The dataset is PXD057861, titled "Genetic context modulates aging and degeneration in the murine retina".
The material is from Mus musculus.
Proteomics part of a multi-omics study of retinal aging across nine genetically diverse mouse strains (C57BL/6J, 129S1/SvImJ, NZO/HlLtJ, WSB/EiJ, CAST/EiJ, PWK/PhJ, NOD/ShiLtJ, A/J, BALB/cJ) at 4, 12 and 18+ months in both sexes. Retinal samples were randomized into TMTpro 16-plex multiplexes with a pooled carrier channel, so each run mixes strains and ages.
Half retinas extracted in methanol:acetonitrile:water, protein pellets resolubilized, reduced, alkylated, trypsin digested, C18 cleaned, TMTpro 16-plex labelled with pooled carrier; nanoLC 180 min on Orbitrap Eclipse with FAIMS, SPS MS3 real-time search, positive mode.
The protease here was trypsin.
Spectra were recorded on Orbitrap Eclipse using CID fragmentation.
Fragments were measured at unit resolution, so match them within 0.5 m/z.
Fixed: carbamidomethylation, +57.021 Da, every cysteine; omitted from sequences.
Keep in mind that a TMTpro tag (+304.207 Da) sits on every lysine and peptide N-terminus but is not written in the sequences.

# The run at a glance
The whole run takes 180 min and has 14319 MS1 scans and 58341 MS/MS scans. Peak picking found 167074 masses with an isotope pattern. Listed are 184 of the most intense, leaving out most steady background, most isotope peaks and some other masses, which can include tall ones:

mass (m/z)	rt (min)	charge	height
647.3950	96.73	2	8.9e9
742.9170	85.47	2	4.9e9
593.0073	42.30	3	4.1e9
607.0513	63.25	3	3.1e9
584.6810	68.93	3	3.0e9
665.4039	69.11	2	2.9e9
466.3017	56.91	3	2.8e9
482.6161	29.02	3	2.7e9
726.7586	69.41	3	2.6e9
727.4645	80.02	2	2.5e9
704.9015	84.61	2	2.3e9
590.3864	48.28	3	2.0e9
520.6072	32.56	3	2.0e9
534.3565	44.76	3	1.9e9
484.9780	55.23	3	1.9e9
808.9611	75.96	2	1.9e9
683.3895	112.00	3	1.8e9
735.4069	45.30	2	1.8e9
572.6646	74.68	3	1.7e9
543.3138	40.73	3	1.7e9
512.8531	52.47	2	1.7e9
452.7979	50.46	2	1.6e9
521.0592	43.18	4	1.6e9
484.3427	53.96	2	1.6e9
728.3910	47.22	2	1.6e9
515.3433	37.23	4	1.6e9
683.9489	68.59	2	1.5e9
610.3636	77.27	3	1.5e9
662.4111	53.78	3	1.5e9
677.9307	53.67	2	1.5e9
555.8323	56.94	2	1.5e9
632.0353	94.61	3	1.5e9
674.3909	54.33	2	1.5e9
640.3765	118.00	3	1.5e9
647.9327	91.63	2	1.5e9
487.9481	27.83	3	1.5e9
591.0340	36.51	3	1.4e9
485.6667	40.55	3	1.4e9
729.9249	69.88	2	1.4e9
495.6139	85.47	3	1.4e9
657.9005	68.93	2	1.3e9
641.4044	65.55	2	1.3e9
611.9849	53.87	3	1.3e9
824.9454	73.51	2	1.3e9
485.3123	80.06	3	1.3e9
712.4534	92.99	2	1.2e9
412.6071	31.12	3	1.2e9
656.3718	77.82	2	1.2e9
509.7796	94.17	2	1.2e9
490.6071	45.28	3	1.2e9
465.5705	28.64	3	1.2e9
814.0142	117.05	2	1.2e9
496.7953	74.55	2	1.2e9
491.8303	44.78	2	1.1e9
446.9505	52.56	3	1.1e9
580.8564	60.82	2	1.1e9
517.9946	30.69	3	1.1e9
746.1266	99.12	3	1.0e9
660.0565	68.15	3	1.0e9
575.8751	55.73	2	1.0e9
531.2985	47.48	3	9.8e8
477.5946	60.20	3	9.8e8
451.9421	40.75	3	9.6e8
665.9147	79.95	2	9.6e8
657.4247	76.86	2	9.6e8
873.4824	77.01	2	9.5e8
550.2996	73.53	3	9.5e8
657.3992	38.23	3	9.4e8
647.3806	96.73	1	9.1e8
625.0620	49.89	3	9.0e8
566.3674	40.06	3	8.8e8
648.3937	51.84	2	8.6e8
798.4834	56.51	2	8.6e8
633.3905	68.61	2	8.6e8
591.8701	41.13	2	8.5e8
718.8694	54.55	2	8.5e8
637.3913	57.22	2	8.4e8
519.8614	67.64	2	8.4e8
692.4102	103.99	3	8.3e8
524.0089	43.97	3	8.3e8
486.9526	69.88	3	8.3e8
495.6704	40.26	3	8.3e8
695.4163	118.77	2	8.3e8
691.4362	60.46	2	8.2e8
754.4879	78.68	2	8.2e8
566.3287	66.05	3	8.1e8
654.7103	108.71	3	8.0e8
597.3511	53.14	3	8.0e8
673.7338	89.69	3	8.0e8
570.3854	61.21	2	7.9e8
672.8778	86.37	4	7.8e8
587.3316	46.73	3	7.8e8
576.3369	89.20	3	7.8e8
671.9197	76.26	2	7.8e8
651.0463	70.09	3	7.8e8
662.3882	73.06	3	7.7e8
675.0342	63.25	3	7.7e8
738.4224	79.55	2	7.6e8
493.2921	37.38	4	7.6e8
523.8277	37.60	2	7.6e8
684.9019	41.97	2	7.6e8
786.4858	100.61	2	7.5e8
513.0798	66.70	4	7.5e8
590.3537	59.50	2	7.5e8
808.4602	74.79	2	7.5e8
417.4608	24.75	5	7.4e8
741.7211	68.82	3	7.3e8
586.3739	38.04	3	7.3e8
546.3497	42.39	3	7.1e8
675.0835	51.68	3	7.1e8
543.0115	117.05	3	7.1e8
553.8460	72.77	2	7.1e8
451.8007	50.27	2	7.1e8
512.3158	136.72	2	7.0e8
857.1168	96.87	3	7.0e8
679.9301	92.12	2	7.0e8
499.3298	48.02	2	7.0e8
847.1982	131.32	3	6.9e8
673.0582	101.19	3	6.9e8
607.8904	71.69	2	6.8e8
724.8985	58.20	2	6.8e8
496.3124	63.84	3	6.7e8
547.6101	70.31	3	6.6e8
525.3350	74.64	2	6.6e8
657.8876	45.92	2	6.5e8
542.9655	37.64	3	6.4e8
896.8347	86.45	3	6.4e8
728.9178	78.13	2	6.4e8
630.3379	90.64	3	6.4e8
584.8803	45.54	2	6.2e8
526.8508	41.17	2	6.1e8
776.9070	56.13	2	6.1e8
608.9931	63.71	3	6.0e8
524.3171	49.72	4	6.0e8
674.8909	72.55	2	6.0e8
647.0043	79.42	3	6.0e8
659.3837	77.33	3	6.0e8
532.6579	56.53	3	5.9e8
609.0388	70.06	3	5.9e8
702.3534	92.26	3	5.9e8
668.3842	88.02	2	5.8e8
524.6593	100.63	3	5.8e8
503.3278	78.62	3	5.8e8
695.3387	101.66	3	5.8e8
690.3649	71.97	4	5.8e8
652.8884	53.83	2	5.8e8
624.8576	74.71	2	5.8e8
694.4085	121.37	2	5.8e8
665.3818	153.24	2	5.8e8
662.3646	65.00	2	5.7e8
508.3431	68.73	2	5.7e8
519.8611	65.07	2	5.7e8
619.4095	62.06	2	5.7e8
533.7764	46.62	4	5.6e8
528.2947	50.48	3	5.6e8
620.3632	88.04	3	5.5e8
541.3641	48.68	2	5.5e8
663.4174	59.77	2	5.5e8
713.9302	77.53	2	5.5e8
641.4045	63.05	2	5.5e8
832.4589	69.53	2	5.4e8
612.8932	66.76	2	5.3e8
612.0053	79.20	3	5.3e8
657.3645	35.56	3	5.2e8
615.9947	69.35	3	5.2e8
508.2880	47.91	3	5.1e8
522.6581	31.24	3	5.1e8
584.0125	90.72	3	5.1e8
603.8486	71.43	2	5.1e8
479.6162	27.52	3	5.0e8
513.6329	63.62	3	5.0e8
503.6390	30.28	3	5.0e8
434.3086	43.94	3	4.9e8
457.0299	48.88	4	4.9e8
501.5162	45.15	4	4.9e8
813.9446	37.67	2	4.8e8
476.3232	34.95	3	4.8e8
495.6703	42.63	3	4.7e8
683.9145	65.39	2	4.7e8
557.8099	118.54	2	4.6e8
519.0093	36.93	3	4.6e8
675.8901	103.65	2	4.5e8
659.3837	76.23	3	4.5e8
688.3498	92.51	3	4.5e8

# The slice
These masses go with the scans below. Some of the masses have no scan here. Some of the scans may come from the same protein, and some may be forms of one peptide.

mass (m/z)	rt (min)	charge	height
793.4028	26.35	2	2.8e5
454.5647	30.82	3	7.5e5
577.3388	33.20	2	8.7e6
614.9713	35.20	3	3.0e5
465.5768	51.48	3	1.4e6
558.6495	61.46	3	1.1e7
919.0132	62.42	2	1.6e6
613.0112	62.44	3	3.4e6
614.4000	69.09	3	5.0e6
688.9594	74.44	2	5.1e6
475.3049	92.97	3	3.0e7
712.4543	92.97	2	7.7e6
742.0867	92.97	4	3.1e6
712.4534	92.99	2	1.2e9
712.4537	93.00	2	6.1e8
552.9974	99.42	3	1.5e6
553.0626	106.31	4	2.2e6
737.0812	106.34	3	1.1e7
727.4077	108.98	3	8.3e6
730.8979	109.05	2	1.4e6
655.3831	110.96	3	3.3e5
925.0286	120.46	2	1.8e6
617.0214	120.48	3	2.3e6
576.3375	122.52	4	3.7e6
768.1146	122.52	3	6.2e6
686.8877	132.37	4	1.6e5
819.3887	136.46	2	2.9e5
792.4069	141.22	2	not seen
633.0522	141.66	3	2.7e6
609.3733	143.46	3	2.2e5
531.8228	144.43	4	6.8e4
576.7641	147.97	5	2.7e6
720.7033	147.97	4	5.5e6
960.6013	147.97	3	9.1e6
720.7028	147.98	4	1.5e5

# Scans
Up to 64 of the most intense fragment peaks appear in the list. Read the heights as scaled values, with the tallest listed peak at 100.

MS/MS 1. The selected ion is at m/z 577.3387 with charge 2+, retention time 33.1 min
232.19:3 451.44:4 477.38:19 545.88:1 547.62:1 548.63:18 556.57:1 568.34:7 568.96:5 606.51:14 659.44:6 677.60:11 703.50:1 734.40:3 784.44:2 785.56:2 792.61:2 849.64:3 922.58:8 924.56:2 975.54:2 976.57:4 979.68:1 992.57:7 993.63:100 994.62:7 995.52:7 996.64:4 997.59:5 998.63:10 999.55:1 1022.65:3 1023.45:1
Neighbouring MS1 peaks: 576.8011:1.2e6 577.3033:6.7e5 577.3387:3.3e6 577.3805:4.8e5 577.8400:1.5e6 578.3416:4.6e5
Candidate peptides: no peptide assigned

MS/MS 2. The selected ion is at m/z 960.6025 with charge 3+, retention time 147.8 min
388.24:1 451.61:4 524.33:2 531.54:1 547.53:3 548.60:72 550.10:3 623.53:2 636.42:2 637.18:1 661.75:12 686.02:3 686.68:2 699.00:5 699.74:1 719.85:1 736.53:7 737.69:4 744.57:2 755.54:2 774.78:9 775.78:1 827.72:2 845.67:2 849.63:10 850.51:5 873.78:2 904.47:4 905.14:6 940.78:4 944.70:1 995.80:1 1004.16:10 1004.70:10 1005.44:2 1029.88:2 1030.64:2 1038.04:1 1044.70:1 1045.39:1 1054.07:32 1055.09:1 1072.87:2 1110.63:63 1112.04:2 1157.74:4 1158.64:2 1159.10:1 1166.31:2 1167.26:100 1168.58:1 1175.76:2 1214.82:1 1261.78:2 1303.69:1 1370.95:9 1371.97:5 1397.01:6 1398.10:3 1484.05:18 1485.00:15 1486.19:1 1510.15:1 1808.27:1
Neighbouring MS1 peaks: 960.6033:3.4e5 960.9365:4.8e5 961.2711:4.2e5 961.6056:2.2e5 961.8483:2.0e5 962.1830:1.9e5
Candidate peptides:
1) LLGGVTIAQGGVLPNIQAVLLPK - 0.99
Protein: Histone H2AX (H2ax, P27661) (or a close relative)
Peaks accounted for:
m/z 451.61: y(1)
m/z 548.60: y(2)
m/z 661.75: y(3)
m/z 686.02: b(12)++
m/z 699.00: y(10)++
m/z 744.57: b(5)
m/z 774.78: y(4)
m/z 775.78: y(4) isotope
m/z 827.72: b(6)-H2O
m/z 845.67: b(6)
m/z 940.78: b(7)-H2O
m/z 1004.16: b(18)++
m/z 1029.88: b(8)
m/z 1054.07: b(19)++
m/z 1110.63: b(20)++
m/z 1370.95: b(12)
m/z 1371.97: b(12) isotope
m/z 1397.01: y(10)
m/z 1398.10: y(10) isotope
m/z 1484.05: b(13)
m/z 1485.00: b(13) isotope
m/z 1510.15: y(11)
m/z 1808.27: b(16)

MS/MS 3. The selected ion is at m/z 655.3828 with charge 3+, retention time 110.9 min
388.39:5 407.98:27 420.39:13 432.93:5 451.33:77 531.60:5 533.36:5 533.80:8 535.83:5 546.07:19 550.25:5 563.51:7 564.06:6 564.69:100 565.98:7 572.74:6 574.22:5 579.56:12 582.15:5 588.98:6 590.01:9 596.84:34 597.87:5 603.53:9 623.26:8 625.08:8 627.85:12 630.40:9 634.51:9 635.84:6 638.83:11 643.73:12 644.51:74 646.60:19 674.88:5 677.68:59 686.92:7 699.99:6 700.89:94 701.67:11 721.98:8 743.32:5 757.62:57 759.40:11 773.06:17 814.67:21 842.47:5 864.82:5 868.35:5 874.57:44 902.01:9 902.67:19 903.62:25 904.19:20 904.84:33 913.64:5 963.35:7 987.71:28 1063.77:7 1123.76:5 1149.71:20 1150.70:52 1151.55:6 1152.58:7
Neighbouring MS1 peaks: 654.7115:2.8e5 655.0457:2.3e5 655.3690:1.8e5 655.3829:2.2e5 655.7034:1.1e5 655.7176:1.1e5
Candidate peptides:
1) DLPEDLYHLIK - 0.99
Protein: Small ribosomal subunit protein uS15 (Rps13, P62301)
Peaks accounted for:
m/z 407.98: y(4)++
m/z 420.39: b(1)
m/z 451.33: y(1)
m/z 533.36: b(2)
m/z 546.07: y(6)++
m/z 564.69: y(2)
m/z 603.53: y(7)++
m/z 630.40: b(3)
m/z 644.51: b(8)++
m/z 677.68: y(3)
m/z 700.89: b(9)++
m/z 757.62: b(10)++
m/z 759.40: b(4)
m/z 773.06: y(10)++
m/z 814.67: y(4)
m/z 874.57: b(5)
m/z 987.71: b(6)
m/z 1150.70: b(7)
m/z 1151.55: b(7) isotope

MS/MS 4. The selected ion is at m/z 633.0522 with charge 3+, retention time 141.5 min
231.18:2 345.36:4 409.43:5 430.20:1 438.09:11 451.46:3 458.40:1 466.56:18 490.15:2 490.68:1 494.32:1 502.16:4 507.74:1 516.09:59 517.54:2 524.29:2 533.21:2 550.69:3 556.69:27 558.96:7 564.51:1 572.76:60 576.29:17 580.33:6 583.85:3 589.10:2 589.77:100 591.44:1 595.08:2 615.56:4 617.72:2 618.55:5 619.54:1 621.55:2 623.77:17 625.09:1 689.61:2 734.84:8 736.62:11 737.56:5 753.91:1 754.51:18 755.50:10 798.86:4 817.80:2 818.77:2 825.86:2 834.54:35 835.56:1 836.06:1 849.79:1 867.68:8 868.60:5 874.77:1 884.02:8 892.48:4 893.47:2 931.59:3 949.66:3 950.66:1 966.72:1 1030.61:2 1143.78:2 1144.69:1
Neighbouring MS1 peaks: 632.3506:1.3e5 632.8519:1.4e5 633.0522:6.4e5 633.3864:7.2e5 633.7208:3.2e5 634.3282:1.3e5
Candidate peptides:
1) VTIAQGGVLPNIQAVL - 0.90
Protein: Histone H2AX (H2ax, P27661) (or a close relative)
Peaks accounted for:
m/z 231.18: y(2)
m/z 438.09: b(6)++
m/z 466.56: b(7)++
m/z 516.09: b(8)++
m/z 572.76: b(9)++
m/z 618.55: b(3)
m/z 619.54: b(3) isotope
m/z 734.84: b(12)++
m/z 736.62: y(7)-H2O
m/z 754.51: y(7)
m/z 755.50: y(7) isotope
m/z 798.86: b(13)++
m/z 817.80: b(5)
m/z 867.68: y(8)
m/z 868.60: y(8) isotope
m/z 884.02: b(15)++
m/z 931.59: b(7)
m/z 949.66: y(9)-NH3
m/z 950.66: y(9)-NH3 isotope

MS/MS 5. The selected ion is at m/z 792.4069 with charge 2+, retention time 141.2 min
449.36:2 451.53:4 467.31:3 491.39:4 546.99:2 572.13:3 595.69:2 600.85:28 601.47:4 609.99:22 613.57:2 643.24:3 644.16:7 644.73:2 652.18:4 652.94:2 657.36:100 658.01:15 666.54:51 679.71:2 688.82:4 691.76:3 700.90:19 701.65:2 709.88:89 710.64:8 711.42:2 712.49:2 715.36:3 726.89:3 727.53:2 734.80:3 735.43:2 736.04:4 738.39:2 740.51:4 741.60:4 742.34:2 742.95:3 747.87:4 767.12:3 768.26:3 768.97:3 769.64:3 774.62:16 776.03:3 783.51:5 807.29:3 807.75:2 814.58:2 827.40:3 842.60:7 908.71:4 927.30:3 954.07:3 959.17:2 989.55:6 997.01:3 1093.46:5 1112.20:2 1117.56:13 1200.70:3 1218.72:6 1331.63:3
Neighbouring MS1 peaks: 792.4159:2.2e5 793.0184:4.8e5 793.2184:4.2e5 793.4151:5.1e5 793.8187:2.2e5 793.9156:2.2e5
Candidate peptides:
1) WSYTFQTLSF - 0.90
Protein: Deoxyguanosine kinase, mitochondrial (Dguok, Q9QX60)
Peaks accounted for:
m/z 449.36: y(4)-H2O
m/z 467.31: y(4)
m/z 491.39: b(1)
m/z 741.60: b(3)
m/z 742.34: y(6)
m/z 814.58: a(4)
m/z 842.60: b(4)
m/z 1093.46: y(9)
m/z 1117.56: b(6)
m/z 1200.70: b(7)-H2O
m/z 1218.72: b(7)
m/z 1331.63: b(8)

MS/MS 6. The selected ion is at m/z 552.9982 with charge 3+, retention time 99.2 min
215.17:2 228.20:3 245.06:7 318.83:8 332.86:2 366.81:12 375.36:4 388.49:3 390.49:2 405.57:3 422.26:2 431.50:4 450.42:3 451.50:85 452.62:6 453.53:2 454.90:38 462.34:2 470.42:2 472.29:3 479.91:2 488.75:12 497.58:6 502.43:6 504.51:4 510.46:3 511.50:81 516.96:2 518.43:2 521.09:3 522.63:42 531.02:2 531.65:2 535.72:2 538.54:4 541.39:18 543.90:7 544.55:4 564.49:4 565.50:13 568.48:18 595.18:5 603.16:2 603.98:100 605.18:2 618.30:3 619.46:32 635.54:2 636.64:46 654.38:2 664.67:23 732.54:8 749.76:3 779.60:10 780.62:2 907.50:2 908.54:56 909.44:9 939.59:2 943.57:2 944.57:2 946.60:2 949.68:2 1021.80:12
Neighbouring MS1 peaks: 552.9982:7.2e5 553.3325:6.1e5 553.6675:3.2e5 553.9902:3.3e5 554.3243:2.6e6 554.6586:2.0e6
Candidate peptides:
1) FIVDELNAK - 0.99
Protein: Beta-soluble NSF attachment protein (Napb, P28663)
Peaks accounted for:
m/z 318.83: y(3)++
m/z 375.36: y(4)++
m/z 390.49: b(4)++
m/z 451.50: y(1)
m/z 454.90: b(5)++
m/z 488.75: y(6)-H2O++
m/z 497.58: y(6)++
m/z 504.51: y(2)-H2O
m/z 511.50: b(6)++
m/z 522.63: y(2)
m/z 565.50: b(2)
m/z 568.48: b(7)++
m/z 636.64: y(3)
m/z 664.67: b(3)
m/z 749.76: y(4)
m/z 779.60: b(4)
m/z 780.62: b(4) isotope
m/z 908.54: b(5)
m/z 909.44: b(5) isotope
m/z 1021.80: b(6)

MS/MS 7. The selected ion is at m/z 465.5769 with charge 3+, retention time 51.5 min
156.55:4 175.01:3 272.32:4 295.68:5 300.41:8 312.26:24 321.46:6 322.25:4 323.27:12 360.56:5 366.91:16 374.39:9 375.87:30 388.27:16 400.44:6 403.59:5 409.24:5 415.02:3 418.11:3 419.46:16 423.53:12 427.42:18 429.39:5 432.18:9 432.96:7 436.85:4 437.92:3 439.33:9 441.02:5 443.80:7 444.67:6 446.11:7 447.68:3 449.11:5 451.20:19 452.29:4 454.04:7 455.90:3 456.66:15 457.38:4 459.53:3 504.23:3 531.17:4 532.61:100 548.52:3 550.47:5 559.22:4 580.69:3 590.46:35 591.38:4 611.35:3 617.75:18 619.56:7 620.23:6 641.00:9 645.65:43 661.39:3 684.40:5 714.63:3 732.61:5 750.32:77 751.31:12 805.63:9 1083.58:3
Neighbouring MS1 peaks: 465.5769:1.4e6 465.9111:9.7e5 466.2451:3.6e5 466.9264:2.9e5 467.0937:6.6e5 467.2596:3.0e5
Candidate peptides:
1) NLLCYDHR - 0.99
Protein: Kelch-like protein 36 (Klhl36, Q8R124)
Peaks accounted for:
m/z 312.26: y(2)
m/z 366.91: y(5)-H2O++
m/z 375.87: y(5)++
m/z 403.59: b(4)++
m/z 419.46: b(1)
m/z 423.53: y(6)-H2O++
m/z 427.42: y(3)
m/z 432.18: y(6)++
m/z 532.61: b(2)
m/z 590.46: y(4)
m/z 591.38: y(4) isotope
m/z 617.75: a(3)
m/z 645.65: b(3)
m/z 750.32: y(5)
m/z 751.31: y(5) isotope
m/z 805.63: b(4)

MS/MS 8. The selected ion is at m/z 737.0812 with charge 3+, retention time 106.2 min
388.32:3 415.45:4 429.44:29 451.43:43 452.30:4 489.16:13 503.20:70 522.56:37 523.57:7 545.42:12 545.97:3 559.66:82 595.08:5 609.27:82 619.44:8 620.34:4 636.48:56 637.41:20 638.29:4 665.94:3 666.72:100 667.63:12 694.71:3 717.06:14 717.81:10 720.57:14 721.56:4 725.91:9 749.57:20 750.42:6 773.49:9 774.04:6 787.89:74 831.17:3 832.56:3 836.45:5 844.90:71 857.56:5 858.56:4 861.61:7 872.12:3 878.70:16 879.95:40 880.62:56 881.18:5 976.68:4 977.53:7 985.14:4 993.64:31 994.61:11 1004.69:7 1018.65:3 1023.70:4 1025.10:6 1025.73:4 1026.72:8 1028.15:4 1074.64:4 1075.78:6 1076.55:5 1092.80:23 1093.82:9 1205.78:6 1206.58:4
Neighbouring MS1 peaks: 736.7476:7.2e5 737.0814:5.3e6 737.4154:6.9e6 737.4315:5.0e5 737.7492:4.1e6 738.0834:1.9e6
Compared with scan 6, the neutral mass is about 552.25 Da heavier. The peaks in common include that scan's y(1), y(2), y(3) and y(4). Moved by the same mass, divided by the ion's charge: that scan's b(4)++ to 666.72 (b(9)++ here), b(6)++ to 787.89 (b(11)++ here), b(7)++ to 844.90 (b(12)++ here).
Candidate peptides:
1) AALCHFIVDELNAK - 0.99
Protein: Beta-soluble NSF attachment protein (Napb, P28663)
Peaks accounted for:
m/z 429.44: b(2)-H2O or b(5)++
m/z 451.43: y(1)
m/z 452.30: y(1) isotope
m/z 503.20: b(6)++
m/z 522.56: y(2)
m/z 523.57: y(2) isotope
m/z 559.66: b(7)++
m/z 609.27: b(8)++
m/z 619.44: y(3)-NH3
m/z 620.34: y(3)-NH3 isotope
m/z 636.48: y(3)
m/z 637.41: y(3) isotope
m/z 666.72: b(9)++
m/z 720.57: b(4)
m/z 721.56: b(4) isotope
m/z 749.57: y(4)
m/z 750.42: y(4) isotope
m/z 787.89: b(11)++
m/z 844.90: b(12)++
m/z 857.56: b(5)
m/z 861.61: y(5)-NH3
m/z 878.70: y(5)
m/z 879.95: b(13)++
m/z 993.64: y(6)
m/z 994.61: y(6) isotope
m/z 1004.69: b(6)
m/z 1092.80: y(7)
m/z 1093.82: y(7) isotope
m/z 1205.78: y(8)
m/z 1206.58: y(8) isotope

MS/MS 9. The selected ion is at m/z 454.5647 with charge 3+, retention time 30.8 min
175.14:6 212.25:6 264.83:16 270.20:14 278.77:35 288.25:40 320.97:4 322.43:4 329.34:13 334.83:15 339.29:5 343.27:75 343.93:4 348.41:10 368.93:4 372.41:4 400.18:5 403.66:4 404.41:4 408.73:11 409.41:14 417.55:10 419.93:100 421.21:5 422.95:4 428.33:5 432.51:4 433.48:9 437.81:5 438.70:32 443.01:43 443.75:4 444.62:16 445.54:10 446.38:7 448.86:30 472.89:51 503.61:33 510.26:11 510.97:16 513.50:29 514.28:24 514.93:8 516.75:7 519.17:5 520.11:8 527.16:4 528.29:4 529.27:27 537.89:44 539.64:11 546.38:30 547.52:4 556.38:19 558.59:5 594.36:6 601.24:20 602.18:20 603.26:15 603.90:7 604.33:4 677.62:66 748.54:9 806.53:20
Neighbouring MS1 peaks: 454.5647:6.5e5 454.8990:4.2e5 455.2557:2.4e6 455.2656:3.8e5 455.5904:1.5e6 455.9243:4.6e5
Candidate peptides:
1) NHEMEEIR - 0.99
Protein: Structural maintenance of chromosomes protein 1A (Smc1a, Q9CU62)
Peaks accounted for:
m/z 175.14: y(1)
m/z 264.83: y(4)-H2O++
m/z 278.77: b(2)++
m/z 288.25: y(2)
m/z 339.29: y(5)++
m/z 343.27: b(3)++
m/z 408.73: b(4)++
m/z 448.86: prec-H2O+++
m/z 537.89: b(6)++
m/z 546.38: y(4)
m/z 547.52: y(4) isotope
m/z 556.38: b(2)
m/z 594.36: b(7)++
m/z 806.53: y(6)

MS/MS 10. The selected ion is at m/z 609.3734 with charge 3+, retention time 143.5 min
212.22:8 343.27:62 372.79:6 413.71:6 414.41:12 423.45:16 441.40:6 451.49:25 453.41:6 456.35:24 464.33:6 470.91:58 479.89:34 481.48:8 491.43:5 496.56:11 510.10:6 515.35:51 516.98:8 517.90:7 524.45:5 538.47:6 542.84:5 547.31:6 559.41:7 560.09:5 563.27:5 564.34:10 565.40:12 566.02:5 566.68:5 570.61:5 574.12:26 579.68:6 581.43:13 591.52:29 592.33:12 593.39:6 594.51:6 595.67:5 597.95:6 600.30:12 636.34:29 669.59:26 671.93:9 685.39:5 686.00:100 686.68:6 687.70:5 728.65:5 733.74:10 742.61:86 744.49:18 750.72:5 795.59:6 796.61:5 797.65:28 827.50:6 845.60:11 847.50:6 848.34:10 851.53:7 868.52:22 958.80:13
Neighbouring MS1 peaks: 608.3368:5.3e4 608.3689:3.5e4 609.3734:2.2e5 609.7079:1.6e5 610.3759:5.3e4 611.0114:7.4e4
Against scan 2, this peptide measures about 1053.69 Da lighter. The peaks in common include scan 2's b(5), b(6) and b(12)++. Shifted by that mass: that scan's y(10) to 343.27 (y(3) here), y(11) to 456.35 (y(4) here).
Candidate peptides:
1) LLGGVTIAQGGVLPNI - 0.90
Protein: Histone H2AX (H2ax, P27661) (or a close relative)
Peaks accounted for:
m/z 343.27: y(3)
m/z 423.45: b(6)++
m/z 456.35: y(4)
m/z 479.89: b(7)++
m/z 515.35: b(8)++
m/z 636.34: b(11)++
m/z 669.59: y(7)
m/z 686.00: b(12)++
m/z 733.74: b(13)-H2O++
m/z 742.61: b(13)++
m/z 744.49: b(5)
m/z 797.65: y(8)
m/z 827.50: b(6)-H2O
m/z 845.60: b(6)
m/z 848.34: b(15)++
m/z 868.52: y(9)
m/z 958.80: b(7)

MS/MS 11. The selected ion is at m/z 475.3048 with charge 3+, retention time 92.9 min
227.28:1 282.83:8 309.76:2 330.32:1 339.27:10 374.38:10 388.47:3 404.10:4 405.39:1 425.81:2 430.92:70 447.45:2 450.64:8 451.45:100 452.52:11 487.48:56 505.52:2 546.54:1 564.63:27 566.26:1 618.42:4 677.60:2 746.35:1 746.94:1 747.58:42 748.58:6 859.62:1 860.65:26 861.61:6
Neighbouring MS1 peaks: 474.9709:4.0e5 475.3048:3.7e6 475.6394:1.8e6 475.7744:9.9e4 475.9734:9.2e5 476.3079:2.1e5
Candidate peptides:
1) EALELLK - 0.85
Protein: Alpha-enolase (Eno1, P17182) (or a close relative)
Peaks accounted for:
m/z 282.83: y(2)++
m/z 339.27: y(3)++
m/z 374.38: b(4)++
m/z 404.10: y(4)++
m/z 430.92: b(5)++
m/z 451.45: y(1)
m/z 452.52: y(1) isotope
m/z 487.48: b(6)++
m/z 564.63: y(2)
m/z 618.42: b(3)
m/z 747.58: b(4)
m/z 748.58: b(4) isotope
m/z 860.65: b(5)
m/z 861.61: b(5) isotope

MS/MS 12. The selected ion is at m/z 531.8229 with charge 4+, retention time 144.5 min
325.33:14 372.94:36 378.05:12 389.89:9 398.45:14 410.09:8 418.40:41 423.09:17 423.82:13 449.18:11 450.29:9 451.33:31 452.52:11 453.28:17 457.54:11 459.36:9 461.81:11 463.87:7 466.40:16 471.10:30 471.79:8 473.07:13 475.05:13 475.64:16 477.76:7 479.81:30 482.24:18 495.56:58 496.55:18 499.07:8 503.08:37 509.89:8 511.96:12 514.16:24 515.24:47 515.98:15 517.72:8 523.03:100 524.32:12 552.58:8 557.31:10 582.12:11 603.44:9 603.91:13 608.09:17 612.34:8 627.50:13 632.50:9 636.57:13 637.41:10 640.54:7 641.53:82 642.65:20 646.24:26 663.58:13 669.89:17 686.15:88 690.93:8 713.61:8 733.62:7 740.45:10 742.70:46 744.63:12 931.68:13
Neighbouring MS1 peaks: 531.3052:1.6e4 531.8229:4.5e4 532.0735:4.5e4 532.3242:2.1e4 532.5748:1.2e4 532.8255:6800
Relative to scan 10, the neutral mass is about 298.16 Da heavier. Recurring here: scan 10's b(5), b(11)++, b(12)++ and b(13)++. Shifted by that mass: scan 10's y(3) to 641.53 (y(6) here).
Candidate peptides:
1) LLGGVTIAQGGVLPNIQAV - 0.60
Protein: Histone H2AX (H2ax, P27661) (or a close relative), if the peptide is right
Peaks accounted for:
m/z 418.40: b(1)
m/z 608.09: b(10)++
m/z 627.50: b(4)-H2O or b(11)-H2O++
m/z 636.57: b(11)++
m/z 641.53: y(6)
m/z 642.65: y(6) isotope
m/z 686.15: b(12)++
m/z 733.62: b(13)-H2O++
m/z 742.70: b(13)++
m/z 744.63: b(5)

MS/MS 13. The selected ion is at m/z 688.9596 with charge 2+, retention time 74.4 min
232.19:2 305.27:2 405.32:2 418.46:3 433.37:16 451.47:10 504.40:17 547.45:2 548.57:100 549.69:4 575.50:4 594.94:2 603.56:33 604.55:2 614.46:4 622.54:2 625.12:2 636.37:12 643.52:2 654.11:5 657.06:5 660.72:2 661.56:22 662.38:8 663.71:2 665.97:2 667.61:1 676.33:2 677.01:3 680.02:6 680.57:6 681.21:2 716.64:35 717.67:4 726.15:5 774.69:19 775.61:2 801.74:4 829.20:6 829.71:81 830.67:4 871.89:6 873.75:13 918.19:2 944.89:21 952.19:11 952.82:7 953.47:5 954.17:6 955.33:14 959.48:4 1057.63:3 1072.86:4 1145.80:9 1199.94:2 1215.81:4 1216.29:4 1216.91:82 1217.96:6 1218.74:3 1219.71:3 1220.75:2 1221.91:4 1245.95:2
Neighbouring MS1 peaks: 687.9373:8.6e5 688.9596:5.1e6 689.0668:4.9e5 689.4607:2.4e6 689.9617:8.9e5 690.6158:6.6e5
Relative to scan 2, the neutral mass is about 1502.88 Da lighter. The peaks in common include scan 2's y(1), y(2), y(3) and y(4).
Candidate peptides:
1) QAVLLPK - 0.99
Protein: Histone H2AX (H2ax, P27661) (or a close relative)
Peaks accounted for:
m/z 405.32: a(1)
m/z 433.37: b(1)
m/z 451.47: y(1)
m/z 504.40: b(2)
m/z 548.57: y(2)
m/z 549.69: y(2) isotope
m/z 575.50: a(3)
m/z 603.56: b(3)
m/z 604.55: b(3) isotope
m/z 643.52: y(3)-H2O
m/z 661.56: y(3)
m/z 662.38: y(3) isotope
m/z 716.64: b(4)
m/z 717.67: b(4) isotope
m/z 774.69: y(4)
m/z 775.61: y(4) isotope
m/z 801.74: a(5)
m/z 829.71: b(5)
m/z 830.67: b(5) isotope
m/z 873.75: y(5)
m/z 944.89: y(6)

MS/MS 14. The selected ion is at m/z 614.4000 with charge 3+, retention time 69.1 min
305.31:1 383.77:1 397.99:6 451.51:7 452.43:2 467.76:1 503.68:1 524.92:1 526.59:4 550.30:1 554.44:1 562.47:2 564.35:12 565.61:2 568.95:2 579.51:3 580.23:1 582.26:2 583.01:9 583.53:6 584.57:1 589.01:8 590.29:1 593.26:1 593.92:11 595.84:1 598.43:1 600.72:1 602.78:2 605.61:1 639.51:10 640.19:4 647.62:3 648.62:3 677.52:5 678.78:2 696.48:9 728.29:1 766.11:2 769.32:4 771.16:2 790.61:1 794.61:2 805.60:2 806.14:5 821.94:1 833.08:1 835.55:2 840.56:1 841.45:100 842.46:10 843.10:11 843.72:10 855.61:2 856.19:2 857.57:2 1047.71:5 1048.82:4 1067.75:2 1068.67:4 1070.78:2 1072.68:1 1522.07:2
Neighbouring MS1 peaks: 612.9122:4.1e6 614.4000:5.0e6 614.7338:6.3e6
Candidate peptides:
1) GKPCIIIK - 0.98
Protein: Sodium/potassium-transporting ATPase subunit beta-1 (Atp1b1, P14094)
Peaks accounted for:
m/z 397.99: b(2)++
m/z 451.51: y(1)
m/z 452.43: y(1) isotope
m/z 526.59: b(4)++
m/z 564.35: y(2)
m/z 583.01: b(5)++
m/z 639.51: b(6)++
m/z 677.52: y(3)
m/z 1047.71: y(6)
m/z 1048.82: y(6) isotope

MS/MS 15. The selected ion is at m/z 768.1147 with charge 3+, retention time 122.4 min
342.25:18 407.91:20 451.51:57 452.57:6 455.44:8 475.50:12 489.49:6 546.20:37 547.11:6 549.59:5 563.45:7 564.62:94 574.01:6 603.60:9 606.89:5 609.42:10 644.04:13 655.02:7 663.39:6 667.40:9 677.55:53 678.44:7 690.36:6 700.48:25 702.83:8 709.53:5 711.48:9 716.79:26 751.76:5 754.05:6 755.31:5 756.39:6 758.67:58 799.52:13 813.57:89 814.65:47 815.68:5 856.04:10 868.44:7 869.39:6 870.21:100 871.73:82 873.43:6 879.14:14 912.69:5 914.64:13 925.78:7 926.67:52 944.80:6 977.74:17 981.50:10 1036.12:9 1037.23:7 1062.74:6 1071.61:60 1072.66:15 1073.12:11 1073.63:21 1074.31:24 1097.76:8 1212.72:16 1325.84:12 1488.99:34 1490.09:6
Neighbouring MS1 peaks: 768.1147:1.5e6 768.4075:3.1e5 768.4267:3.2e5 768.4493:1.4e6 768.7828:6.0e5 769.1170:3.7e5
Against scan 3, the neutral mass is about 338.20 Da heavier. Recurring here: scan 3's y(1), y(2), y(3), y(4)++, y(6)++ and y(7)++. Moved by the same mass: scan 3's b(1) to 758.67 (b(5) here), b(2) to 871.73 (b(6) here), b(4) to 1097.76 (b(8) here), b(5) to 1212.72 (b(9) here), b(6) to 1325.84 (b(10) here).
Candidate peptides:
1) GLAPDLPEDLYHLIK - 0.99
Protein: Small ribosomal subunit protein uS15 (Rps13, P62301)
Peaks accounted for:
m/z 407.91: y(4)++
m/z 451.51: y(1)
m/z 452.57: y(1) isotope
m/z 475.50: b(2)
m/z 489.49: y(5)++
m/z 546.20: y(6)++
m/z 549.59: b(8)++
m/z 564.62: y(2)
m/z 603.60: y(7)++
m/z 606.89: b(9)++
m/z 677.55: y(3)
m/z 678.44: y(3) isotope
m/z 716.79: y(9)++
m/z 758.67: b(5)
m/z 813.57: b(12)++
m/z 870.21: b(13)++
m/z 871.73: b(6)
m/z 879.14: y(12)++
m/z 914.64: y(13)++
m/z 926.67: b(14)++
m/z 977.74: y(5)
m/z 1097.76: b(8)
m/z 1212.72: b(9)
m/z 1325.84: b(10)
m/z 1488.99: b(11)
m/z 1490.09: b(11) isotope

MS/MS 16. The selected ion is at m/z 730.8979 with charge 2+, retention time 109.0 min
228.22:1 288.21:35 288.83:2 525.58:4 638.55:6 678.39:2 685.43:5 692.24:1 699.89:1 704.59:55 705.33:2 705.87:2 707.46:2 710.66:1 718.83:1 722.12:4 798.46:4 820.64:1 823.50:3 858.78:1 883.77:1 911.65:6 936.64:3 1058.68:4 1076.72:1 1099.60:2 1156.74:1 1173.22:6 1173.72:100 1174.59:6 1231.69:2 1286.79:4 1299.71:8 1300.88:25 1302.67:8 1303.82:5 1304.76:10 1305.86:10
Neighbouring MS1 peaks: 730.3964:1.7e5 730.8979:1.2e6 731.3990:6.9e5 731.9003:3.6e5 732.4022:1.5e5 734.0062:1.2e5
Candidate peptides:
1) GYICIFDIR - 0.99
Protein: DmX-like protein 2 (Dmxl2, Q8BPN8)
Peaks accounted for:
m/z 288.21: y(2)
m/z 525.58: b(2)
m/z 638.55: b(3)
m/z 722.12: prec-H2O++
m/z 798.46: b(4)
m/z 823.50: y(6)
m/z 911.65: b(5)
m/z 936.64: y(7)
m/z 1058.68: b(6)
m/z 1173.72: b(7)
m/z 1174.59: b(7) isotope
m/z 1286.79: b(8)

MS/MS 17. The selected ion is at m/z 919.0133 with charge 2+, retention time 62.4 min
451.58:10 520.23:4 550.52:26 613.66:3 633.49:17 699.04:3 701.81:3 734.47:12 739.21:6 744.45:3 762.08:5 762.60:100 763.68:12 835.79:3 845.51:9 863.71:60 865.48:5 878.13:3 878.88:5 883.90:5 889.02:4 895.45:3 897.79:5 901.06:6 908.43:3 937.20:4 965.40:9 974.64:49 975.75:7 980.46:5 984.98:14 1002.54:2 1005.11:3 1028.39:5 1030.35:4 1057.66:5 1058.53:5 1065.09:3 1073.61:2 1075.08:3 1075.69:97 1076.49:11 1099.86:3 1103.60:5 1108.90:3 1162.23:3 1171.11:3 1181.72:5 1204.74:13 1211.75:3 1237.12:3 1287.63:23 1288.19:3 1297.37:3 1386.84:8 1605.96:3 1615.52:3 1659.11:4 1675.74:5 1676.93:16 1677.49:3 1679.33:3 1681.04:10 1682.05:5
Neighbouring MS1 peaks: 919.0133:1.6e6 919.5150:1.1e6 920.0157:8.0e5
Candidate peptides:
1) SQITEPDPDVK - 0.99
Protein: Protein IMPACT (Impact, O55091)
Peaks accounted for:
m/z 451.58: y(1)
m/z 550.52: y(2)
m/z 633.49: b(3)
m/z 734.47: b(4)
m/z 762.60: y(4)
m/z 763.68: y(4) isotope
m/z 845.51: b(5)-H2O
m/z 863.71: b(5)
m/z 974.64: y(6)
m/z 975.75: y(6) isotope
m/z 1057.66: b(7)-H2O
m/z 1075.69: b(7)
m/z 1204.74: y(8)
m/z 1287.63: b(9)
m/z 1386.84: b(10)

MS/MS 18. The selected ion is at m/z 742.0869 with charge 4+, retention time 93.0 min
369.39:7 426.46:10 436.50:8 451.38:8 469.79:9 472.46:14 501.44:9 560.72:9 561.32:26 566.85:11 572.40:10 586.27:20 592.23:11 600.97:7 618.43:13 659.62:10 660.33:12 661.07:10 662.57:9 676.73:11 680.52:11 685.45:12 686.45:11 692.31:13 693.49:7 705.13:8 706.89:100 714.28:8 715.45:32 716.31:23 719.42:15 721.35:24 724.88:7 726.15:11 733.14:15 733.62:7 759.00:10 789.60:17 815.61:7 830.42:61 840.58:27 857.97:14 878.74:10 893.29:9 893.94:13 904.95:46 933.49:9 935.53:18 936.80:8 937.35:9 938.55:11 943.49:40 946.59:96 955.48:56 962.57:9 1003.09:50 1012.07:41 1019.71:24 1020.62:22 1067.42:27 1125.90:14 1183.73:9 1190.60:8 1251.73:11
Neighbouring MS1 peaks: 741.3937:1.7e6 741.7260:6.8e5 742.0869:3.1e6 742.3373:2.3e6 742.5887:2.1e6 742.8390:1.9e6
Candidate peptides:
1) MEDEEELAHQYETIIDECGHGR - 0.99
Protein: Synaptic vesicle glycoprotein 2B (Sv2b, Q8BG39)
Peaks accounted for:
m/z 369.39: y(3)
m/z 426.46: y(4)
m/z 436.50: b(1)
m/z 472.46: y(8)++
m/z 586.27: y(5)
m/z 680.52: b(3)
m/z 715.45: y(6)
m/z 759.00: b(10)++
m/z 789.60: y(13)++
m/z 830.42: y(7)
m/z 840.58: b(11)++
m/z 857.97: y(14)++
m/z 904.95: b(12)++
m/z 938.55: b(5)
m/z 943.49: y(8)
m/z 946.59: b(13)-H2O++
m/z 955.48: b(13)++
m/z 1003.09: b(14)-H2O++
m/z 1012.07: b(14)++
m/z 1067.42: b(6)
m/z 1190.60: b(17)++
m/z 1251.73: b(8)

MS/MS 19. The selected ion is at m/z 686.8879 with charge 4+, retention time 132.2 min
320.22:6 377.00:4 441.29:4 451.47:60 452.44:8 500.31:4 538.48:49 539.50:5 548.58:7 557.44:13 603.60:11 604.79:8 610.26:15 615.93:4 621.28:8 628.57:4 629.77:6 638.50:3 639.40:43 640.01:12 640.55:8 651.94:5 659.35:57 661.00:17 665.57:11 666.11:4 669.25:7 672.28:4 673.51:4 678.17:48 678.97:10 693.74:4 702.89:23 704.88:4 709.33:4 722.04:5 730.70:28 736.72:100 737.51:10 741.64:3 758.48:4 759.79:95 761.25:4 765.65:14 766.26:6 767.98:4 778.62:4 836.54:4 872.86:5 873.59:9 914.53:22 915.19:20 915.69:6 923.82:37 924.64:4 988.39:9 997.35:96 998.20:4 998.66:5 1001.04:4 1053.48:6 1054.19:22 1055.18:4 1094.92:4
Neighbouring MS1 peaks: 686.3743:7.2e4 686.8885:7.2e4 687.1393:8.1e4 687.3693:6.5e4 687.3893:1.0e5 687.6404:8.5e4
Candidate peptides:
1) FPETGYLWHVPLTFITSK - 0.99
Protein: Endoplasmic reticulum aminopeptidase 1 (Erap1, Q9EQH2)
Peaks accounted for:
m/z 451.47: y(1)
m/z 538.48: y(2)
m/z 539.50: y(2) isotope
m/z 557.44: y(7)++
m/z 639.40: y(3)
m/z 767.98: b(10)++
m/z 836.54: b(5)
m/z 914.53: b(13)-H2O++
m/z 923.82: b(13)++
m/z 988.39: b(14)-H2O++
m/z 997.35: b(14)++

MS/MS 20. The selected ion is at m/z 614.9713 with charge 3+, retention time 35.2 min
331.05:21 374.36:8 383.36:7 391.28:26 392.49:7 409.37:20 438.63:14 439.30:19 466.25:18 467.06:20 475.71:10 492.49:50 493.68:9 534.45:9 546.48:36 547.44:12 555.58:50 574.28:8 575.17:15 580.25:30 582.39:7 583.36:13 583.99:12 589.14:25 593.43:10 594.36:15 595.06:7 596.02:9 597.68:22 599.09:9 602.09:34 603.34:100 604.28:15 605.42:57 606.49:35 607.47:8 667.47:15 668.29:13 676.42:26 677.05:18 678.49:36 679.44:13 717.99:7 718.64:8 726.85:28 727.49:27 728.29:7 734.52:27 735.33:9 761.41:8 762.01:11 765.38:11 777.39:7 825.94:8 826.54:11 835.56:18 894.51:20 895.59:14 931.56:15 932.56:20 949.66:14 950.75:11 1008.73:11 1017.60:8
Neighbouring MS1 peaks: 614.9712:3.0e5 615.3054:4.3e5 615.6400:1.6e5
Candidate peptides:
1) NSTASENTEITSER - 0.99
Protein: Remodeling and spacing factor 1 (Rsf1, E9PWW9)
Peaks accounted for:
m/z 374.36: y(3)-NH3
m/z 383.36: b(5)++
m/z 391.28: y(3)
m/z 492.49: y(4)
m/z 493.68: y(4) isotope
m/z 546.48: b(8)-H2O++
m/z 555.58: b(8)++
m/z 574.28: y(10)-H2O++
m/z 583.36: y(10)++
m/z 605.42: y(5)
m/z 667.47: b(10)-H2O++
m/z 676.42: b(10)++
m/z 678.49: b(4)
m/z 679.44: b(4) isotope
m/z 717.99: b(11)-H2O++
m/z 734.52: y(6)
m/z 735.33: y(6) isotope
m/z 825.94: b(13)-H2O++
m/z 835.56: y(7)
m/z 894.51: b(6)
m/z 895.59: b(6) isotope
m/z 932.56: y(8)-NH3
m/z 949.66: y(8)
m/z 950.75: y(8) isotope

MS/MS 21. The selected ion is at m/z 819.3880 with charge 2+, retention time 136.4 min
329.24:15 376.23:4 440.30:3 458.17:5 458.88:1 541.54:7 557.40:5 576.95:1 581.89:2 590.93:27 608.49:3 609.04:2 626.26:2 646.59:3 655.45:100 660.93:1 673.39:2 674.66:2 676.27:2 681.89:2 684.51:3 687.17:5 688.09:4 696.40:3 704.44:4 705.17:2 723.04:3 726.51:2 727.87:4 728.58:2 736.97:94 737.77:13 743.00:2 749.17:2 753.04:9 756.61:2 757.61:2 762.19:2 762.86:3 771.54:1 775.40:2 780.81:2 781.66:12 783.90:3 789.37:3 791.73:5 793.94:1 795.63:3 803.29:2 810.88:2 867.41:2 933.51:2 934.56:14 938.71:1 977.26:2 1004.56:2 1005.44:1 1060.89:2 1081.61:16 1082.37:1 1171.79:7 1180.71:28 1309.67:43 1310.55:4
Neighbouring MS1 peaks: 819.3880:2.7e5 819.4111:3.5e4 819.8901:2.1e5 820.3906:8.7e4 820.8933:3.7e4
Candidate peptides:
1) YDTSYFVEYF - 0.99
Protein: Succinate dehydrogenase [ubiquinone] flavoprotein subunit, mitochondrial (Sdha, Q8K2B3)
Peaks accounted for:
m/z 329.24: y(2)
m/z 458.17: y(3)
m/z 557.40: y(4)
m/z 684.51: b(3)
m/z 704.44: y(5)
m/z 867.41: y(6)
m/z 934.56: b(5)
m/z 1081.61: b(6)
m/z 1180.71: b(7)
m/z 1309.67: b(8)
m/z 1310.55: b(8) isotope

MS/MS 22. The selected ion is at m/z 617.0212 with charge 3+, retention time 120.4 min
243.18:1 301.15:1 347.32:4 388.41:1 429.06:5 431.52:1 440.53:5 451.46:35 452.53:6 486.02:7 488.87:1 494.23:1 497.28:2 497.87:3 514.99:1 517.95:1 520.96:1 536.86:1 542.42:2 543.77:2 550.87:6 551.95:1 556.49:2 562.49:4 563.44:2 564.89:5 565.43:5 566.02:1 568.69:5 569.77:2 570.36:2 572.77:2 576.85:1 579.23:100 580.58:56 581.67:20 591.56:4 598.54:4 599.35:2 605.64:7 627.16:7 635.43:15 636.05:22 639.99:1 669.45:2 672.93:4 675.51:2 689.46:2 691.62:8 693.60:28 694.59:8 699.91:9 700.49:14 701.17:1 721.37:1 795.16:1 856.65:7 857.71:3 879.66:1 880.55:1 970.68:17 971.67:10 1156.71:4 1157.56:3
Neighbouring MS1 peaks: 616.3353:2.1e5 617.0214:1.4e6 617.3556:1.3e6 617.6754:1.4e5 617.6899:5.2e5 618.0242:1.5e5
Candidate peptides:
1) FQLYNWLEK - 0.99
Protein: DmX-like protein 2 (Dmxl2, Q8BPN8)
Peaks accounted for:
m/z 429.06: b(4)++
m/z 440.53: y(4)++
m/z 451.46: y(1)
m/z 486.02: b(5)++
m/z 579.23: y(6)++ or b(6)++
m/z 580.58: y(2) or b(2)
m/z 635.43: y(7)++ or b(7)++
m/z 693.60: y(3) or b(3)
m/z 856.65: b(4)
m/z 857.71: b(4) isotope
m/z 879.66: y(4)
m/z 970.68: b(5)
m/z 971.67: b(5) isotope

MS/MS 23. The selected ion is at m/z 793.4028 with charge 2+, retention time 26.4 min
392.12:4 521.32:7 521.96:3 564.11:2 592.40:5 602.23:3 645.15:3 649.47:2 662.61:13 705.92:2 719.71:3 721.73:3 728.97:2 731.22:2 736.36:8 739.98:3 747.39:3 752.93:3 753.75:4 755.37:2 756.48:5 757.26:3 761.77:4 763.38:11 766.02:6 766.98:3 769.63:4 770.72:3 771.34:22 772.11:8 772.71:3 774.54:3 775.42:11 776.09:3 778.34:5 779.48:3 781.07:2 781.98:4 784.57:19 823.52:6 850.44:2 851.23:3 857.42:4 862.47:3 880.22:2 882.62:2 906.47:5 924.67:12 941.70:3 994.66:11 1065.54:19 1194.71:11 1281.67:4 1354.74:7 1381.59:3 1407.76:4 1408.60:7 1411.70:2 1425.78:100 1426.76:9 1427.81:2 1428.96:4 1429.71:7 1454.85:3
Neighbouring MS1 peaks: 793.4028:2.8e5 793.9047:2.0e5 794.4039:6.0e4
Candidate peptides:
1) SEAGSSTPTTSTR - 0.99
Protein: SWI/SNF-related matrix-associated actin-dependent regulator of chromatin subfamily A member 4 (Smarca4, Q3TKT4)
Peaks accounted for:
m/z 521.32: b(2)
m/z 592.40: b(3)
m/z 649.47: b(4)
m/z 662.61: y(6)
m/z 736.36: b(5)
m/z 763.38: y(7)
m/z 784.57: prec-H2O++
m/z 823.52: b(6)
m/z 850.44: y(8)
m/z 906.47: b(7)-H2O
m/z 924.67: b(7)
m/z 994.66: y(10)
m/z 1065.54: y(11)
m/z 1194.71: y(12)
m/z 1411.70: b(12)

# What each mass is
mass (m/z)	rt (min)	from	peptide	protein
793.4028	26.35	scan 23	SEAGSSTPTTSTR	Smarca4
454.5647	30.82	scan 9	NHEMEEIR	Smc1a
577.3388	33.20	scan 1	unlabelled	-
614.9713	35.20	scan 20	NSTASENTEITSER	Rsf1
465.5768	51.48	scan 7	NLLCYDHR	Klhl36
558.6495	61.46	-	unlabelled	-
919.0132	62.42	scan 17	SQITEPDPDVK	Impact
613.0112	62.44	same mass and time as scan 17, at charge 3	SQITEPDPDVK	Impact
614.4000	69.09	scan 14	GKPCIIIK	Atp1b1
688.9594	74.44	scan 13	QAVLLPK	H2ax (or a close relative)
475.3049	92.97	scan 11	EALELLK	Eno1 (or a close relative)
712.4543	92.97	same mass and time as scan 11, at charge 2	EALELLK	Eno1 (or a close relative)
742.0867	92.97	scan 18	MEDEEELAHQYETIIDECGHGR	Sv2b
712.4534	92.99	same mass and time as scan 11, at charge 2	EALELLK	Eno1 (or a close relative)
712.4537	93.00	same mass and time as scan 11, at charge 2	EALELLK	Eno1 (or a close relative)
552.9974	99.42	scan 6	FIVDELNAK	Napb
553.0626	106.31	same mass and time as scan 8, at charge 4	AALCHFIVDELNAK	Napb
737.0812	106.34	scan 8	AALCHFIVDELNAK	Napb
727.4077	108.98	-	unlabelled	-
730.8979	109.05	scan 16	GYICIFDIR	Dmxl2
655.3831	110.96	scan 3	DLPEDLYHLIK	Rps13
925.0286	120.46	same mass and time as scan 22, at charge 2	FQLYNWLEK	Dmxl2
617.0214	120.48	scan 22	FQLYNWLEK	Dmxl2
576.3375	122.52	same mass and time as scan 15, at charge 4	GLAPDLPEDLYHLIK	Rps13
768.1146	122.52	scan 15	GLAPDLPEDLYHLIK	Rps13
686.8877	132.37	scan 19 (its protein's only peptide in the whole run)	FPETGYLWHVPLTFITSK	Erap1 (rests on one peptide)
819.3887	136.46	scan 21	YDTSYFVEYF	Sdha
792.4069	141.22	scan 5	WSYTFQTLSF	Dguok
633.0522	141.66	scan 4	VTIAQGGVLPNIQAVL	H2ax (or a close relative)
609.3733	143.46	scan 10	LLGGVTIAQGGVLPNI	H2ax (or a close relative)
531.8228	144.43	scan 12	LLGGVTIAQGGVLPNIQAV (uncertain)	H2ax (or a close relative), if the peptide is right
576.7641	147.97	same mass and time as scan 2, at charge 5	LLGGVTIAQGGVLPNIQAVLLPK	H2ax (or a close relative)
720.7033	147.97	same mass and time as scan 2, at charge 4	LLGGVTIAQGGVLPNIQAVLLPK	H2ax (or a close relative)
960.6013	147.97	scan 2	LLGGVTIAQGGVLPNIQAVLLPK	H2ax (or a close relative)
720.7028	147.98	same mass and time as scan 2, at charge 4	LLGGVTIAQGGVLPNIQAVLLPK	H2ax (or a close relative)

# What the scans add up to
- Scans 2, 4, 10 and 13: 4 peptides of Histone H2AX (H2ax, P27661). These scans cover residues 97-119 of its 143 residues. Each could also come from a close relative. Scan 12 may belong here too.
- Scans 3 and 15: 2 peptides of Small ribosomal subunit protein uS15 (Rps13, P62301). These scans cover residues 79-93 of its 151 residues.
- Scans 6 and 8: 2 peptides of Beta-soluble NSF attachment protein (Napb, P28663). These scans cover residues 209-222 of its 298 residues.
- Scans 16 and 22: 2 peptides of DmX-like protein 2 (Dmxl2, Q8BPN8). These scans cover residues 2066-2074 and 2918-2926 of its 3032 residues.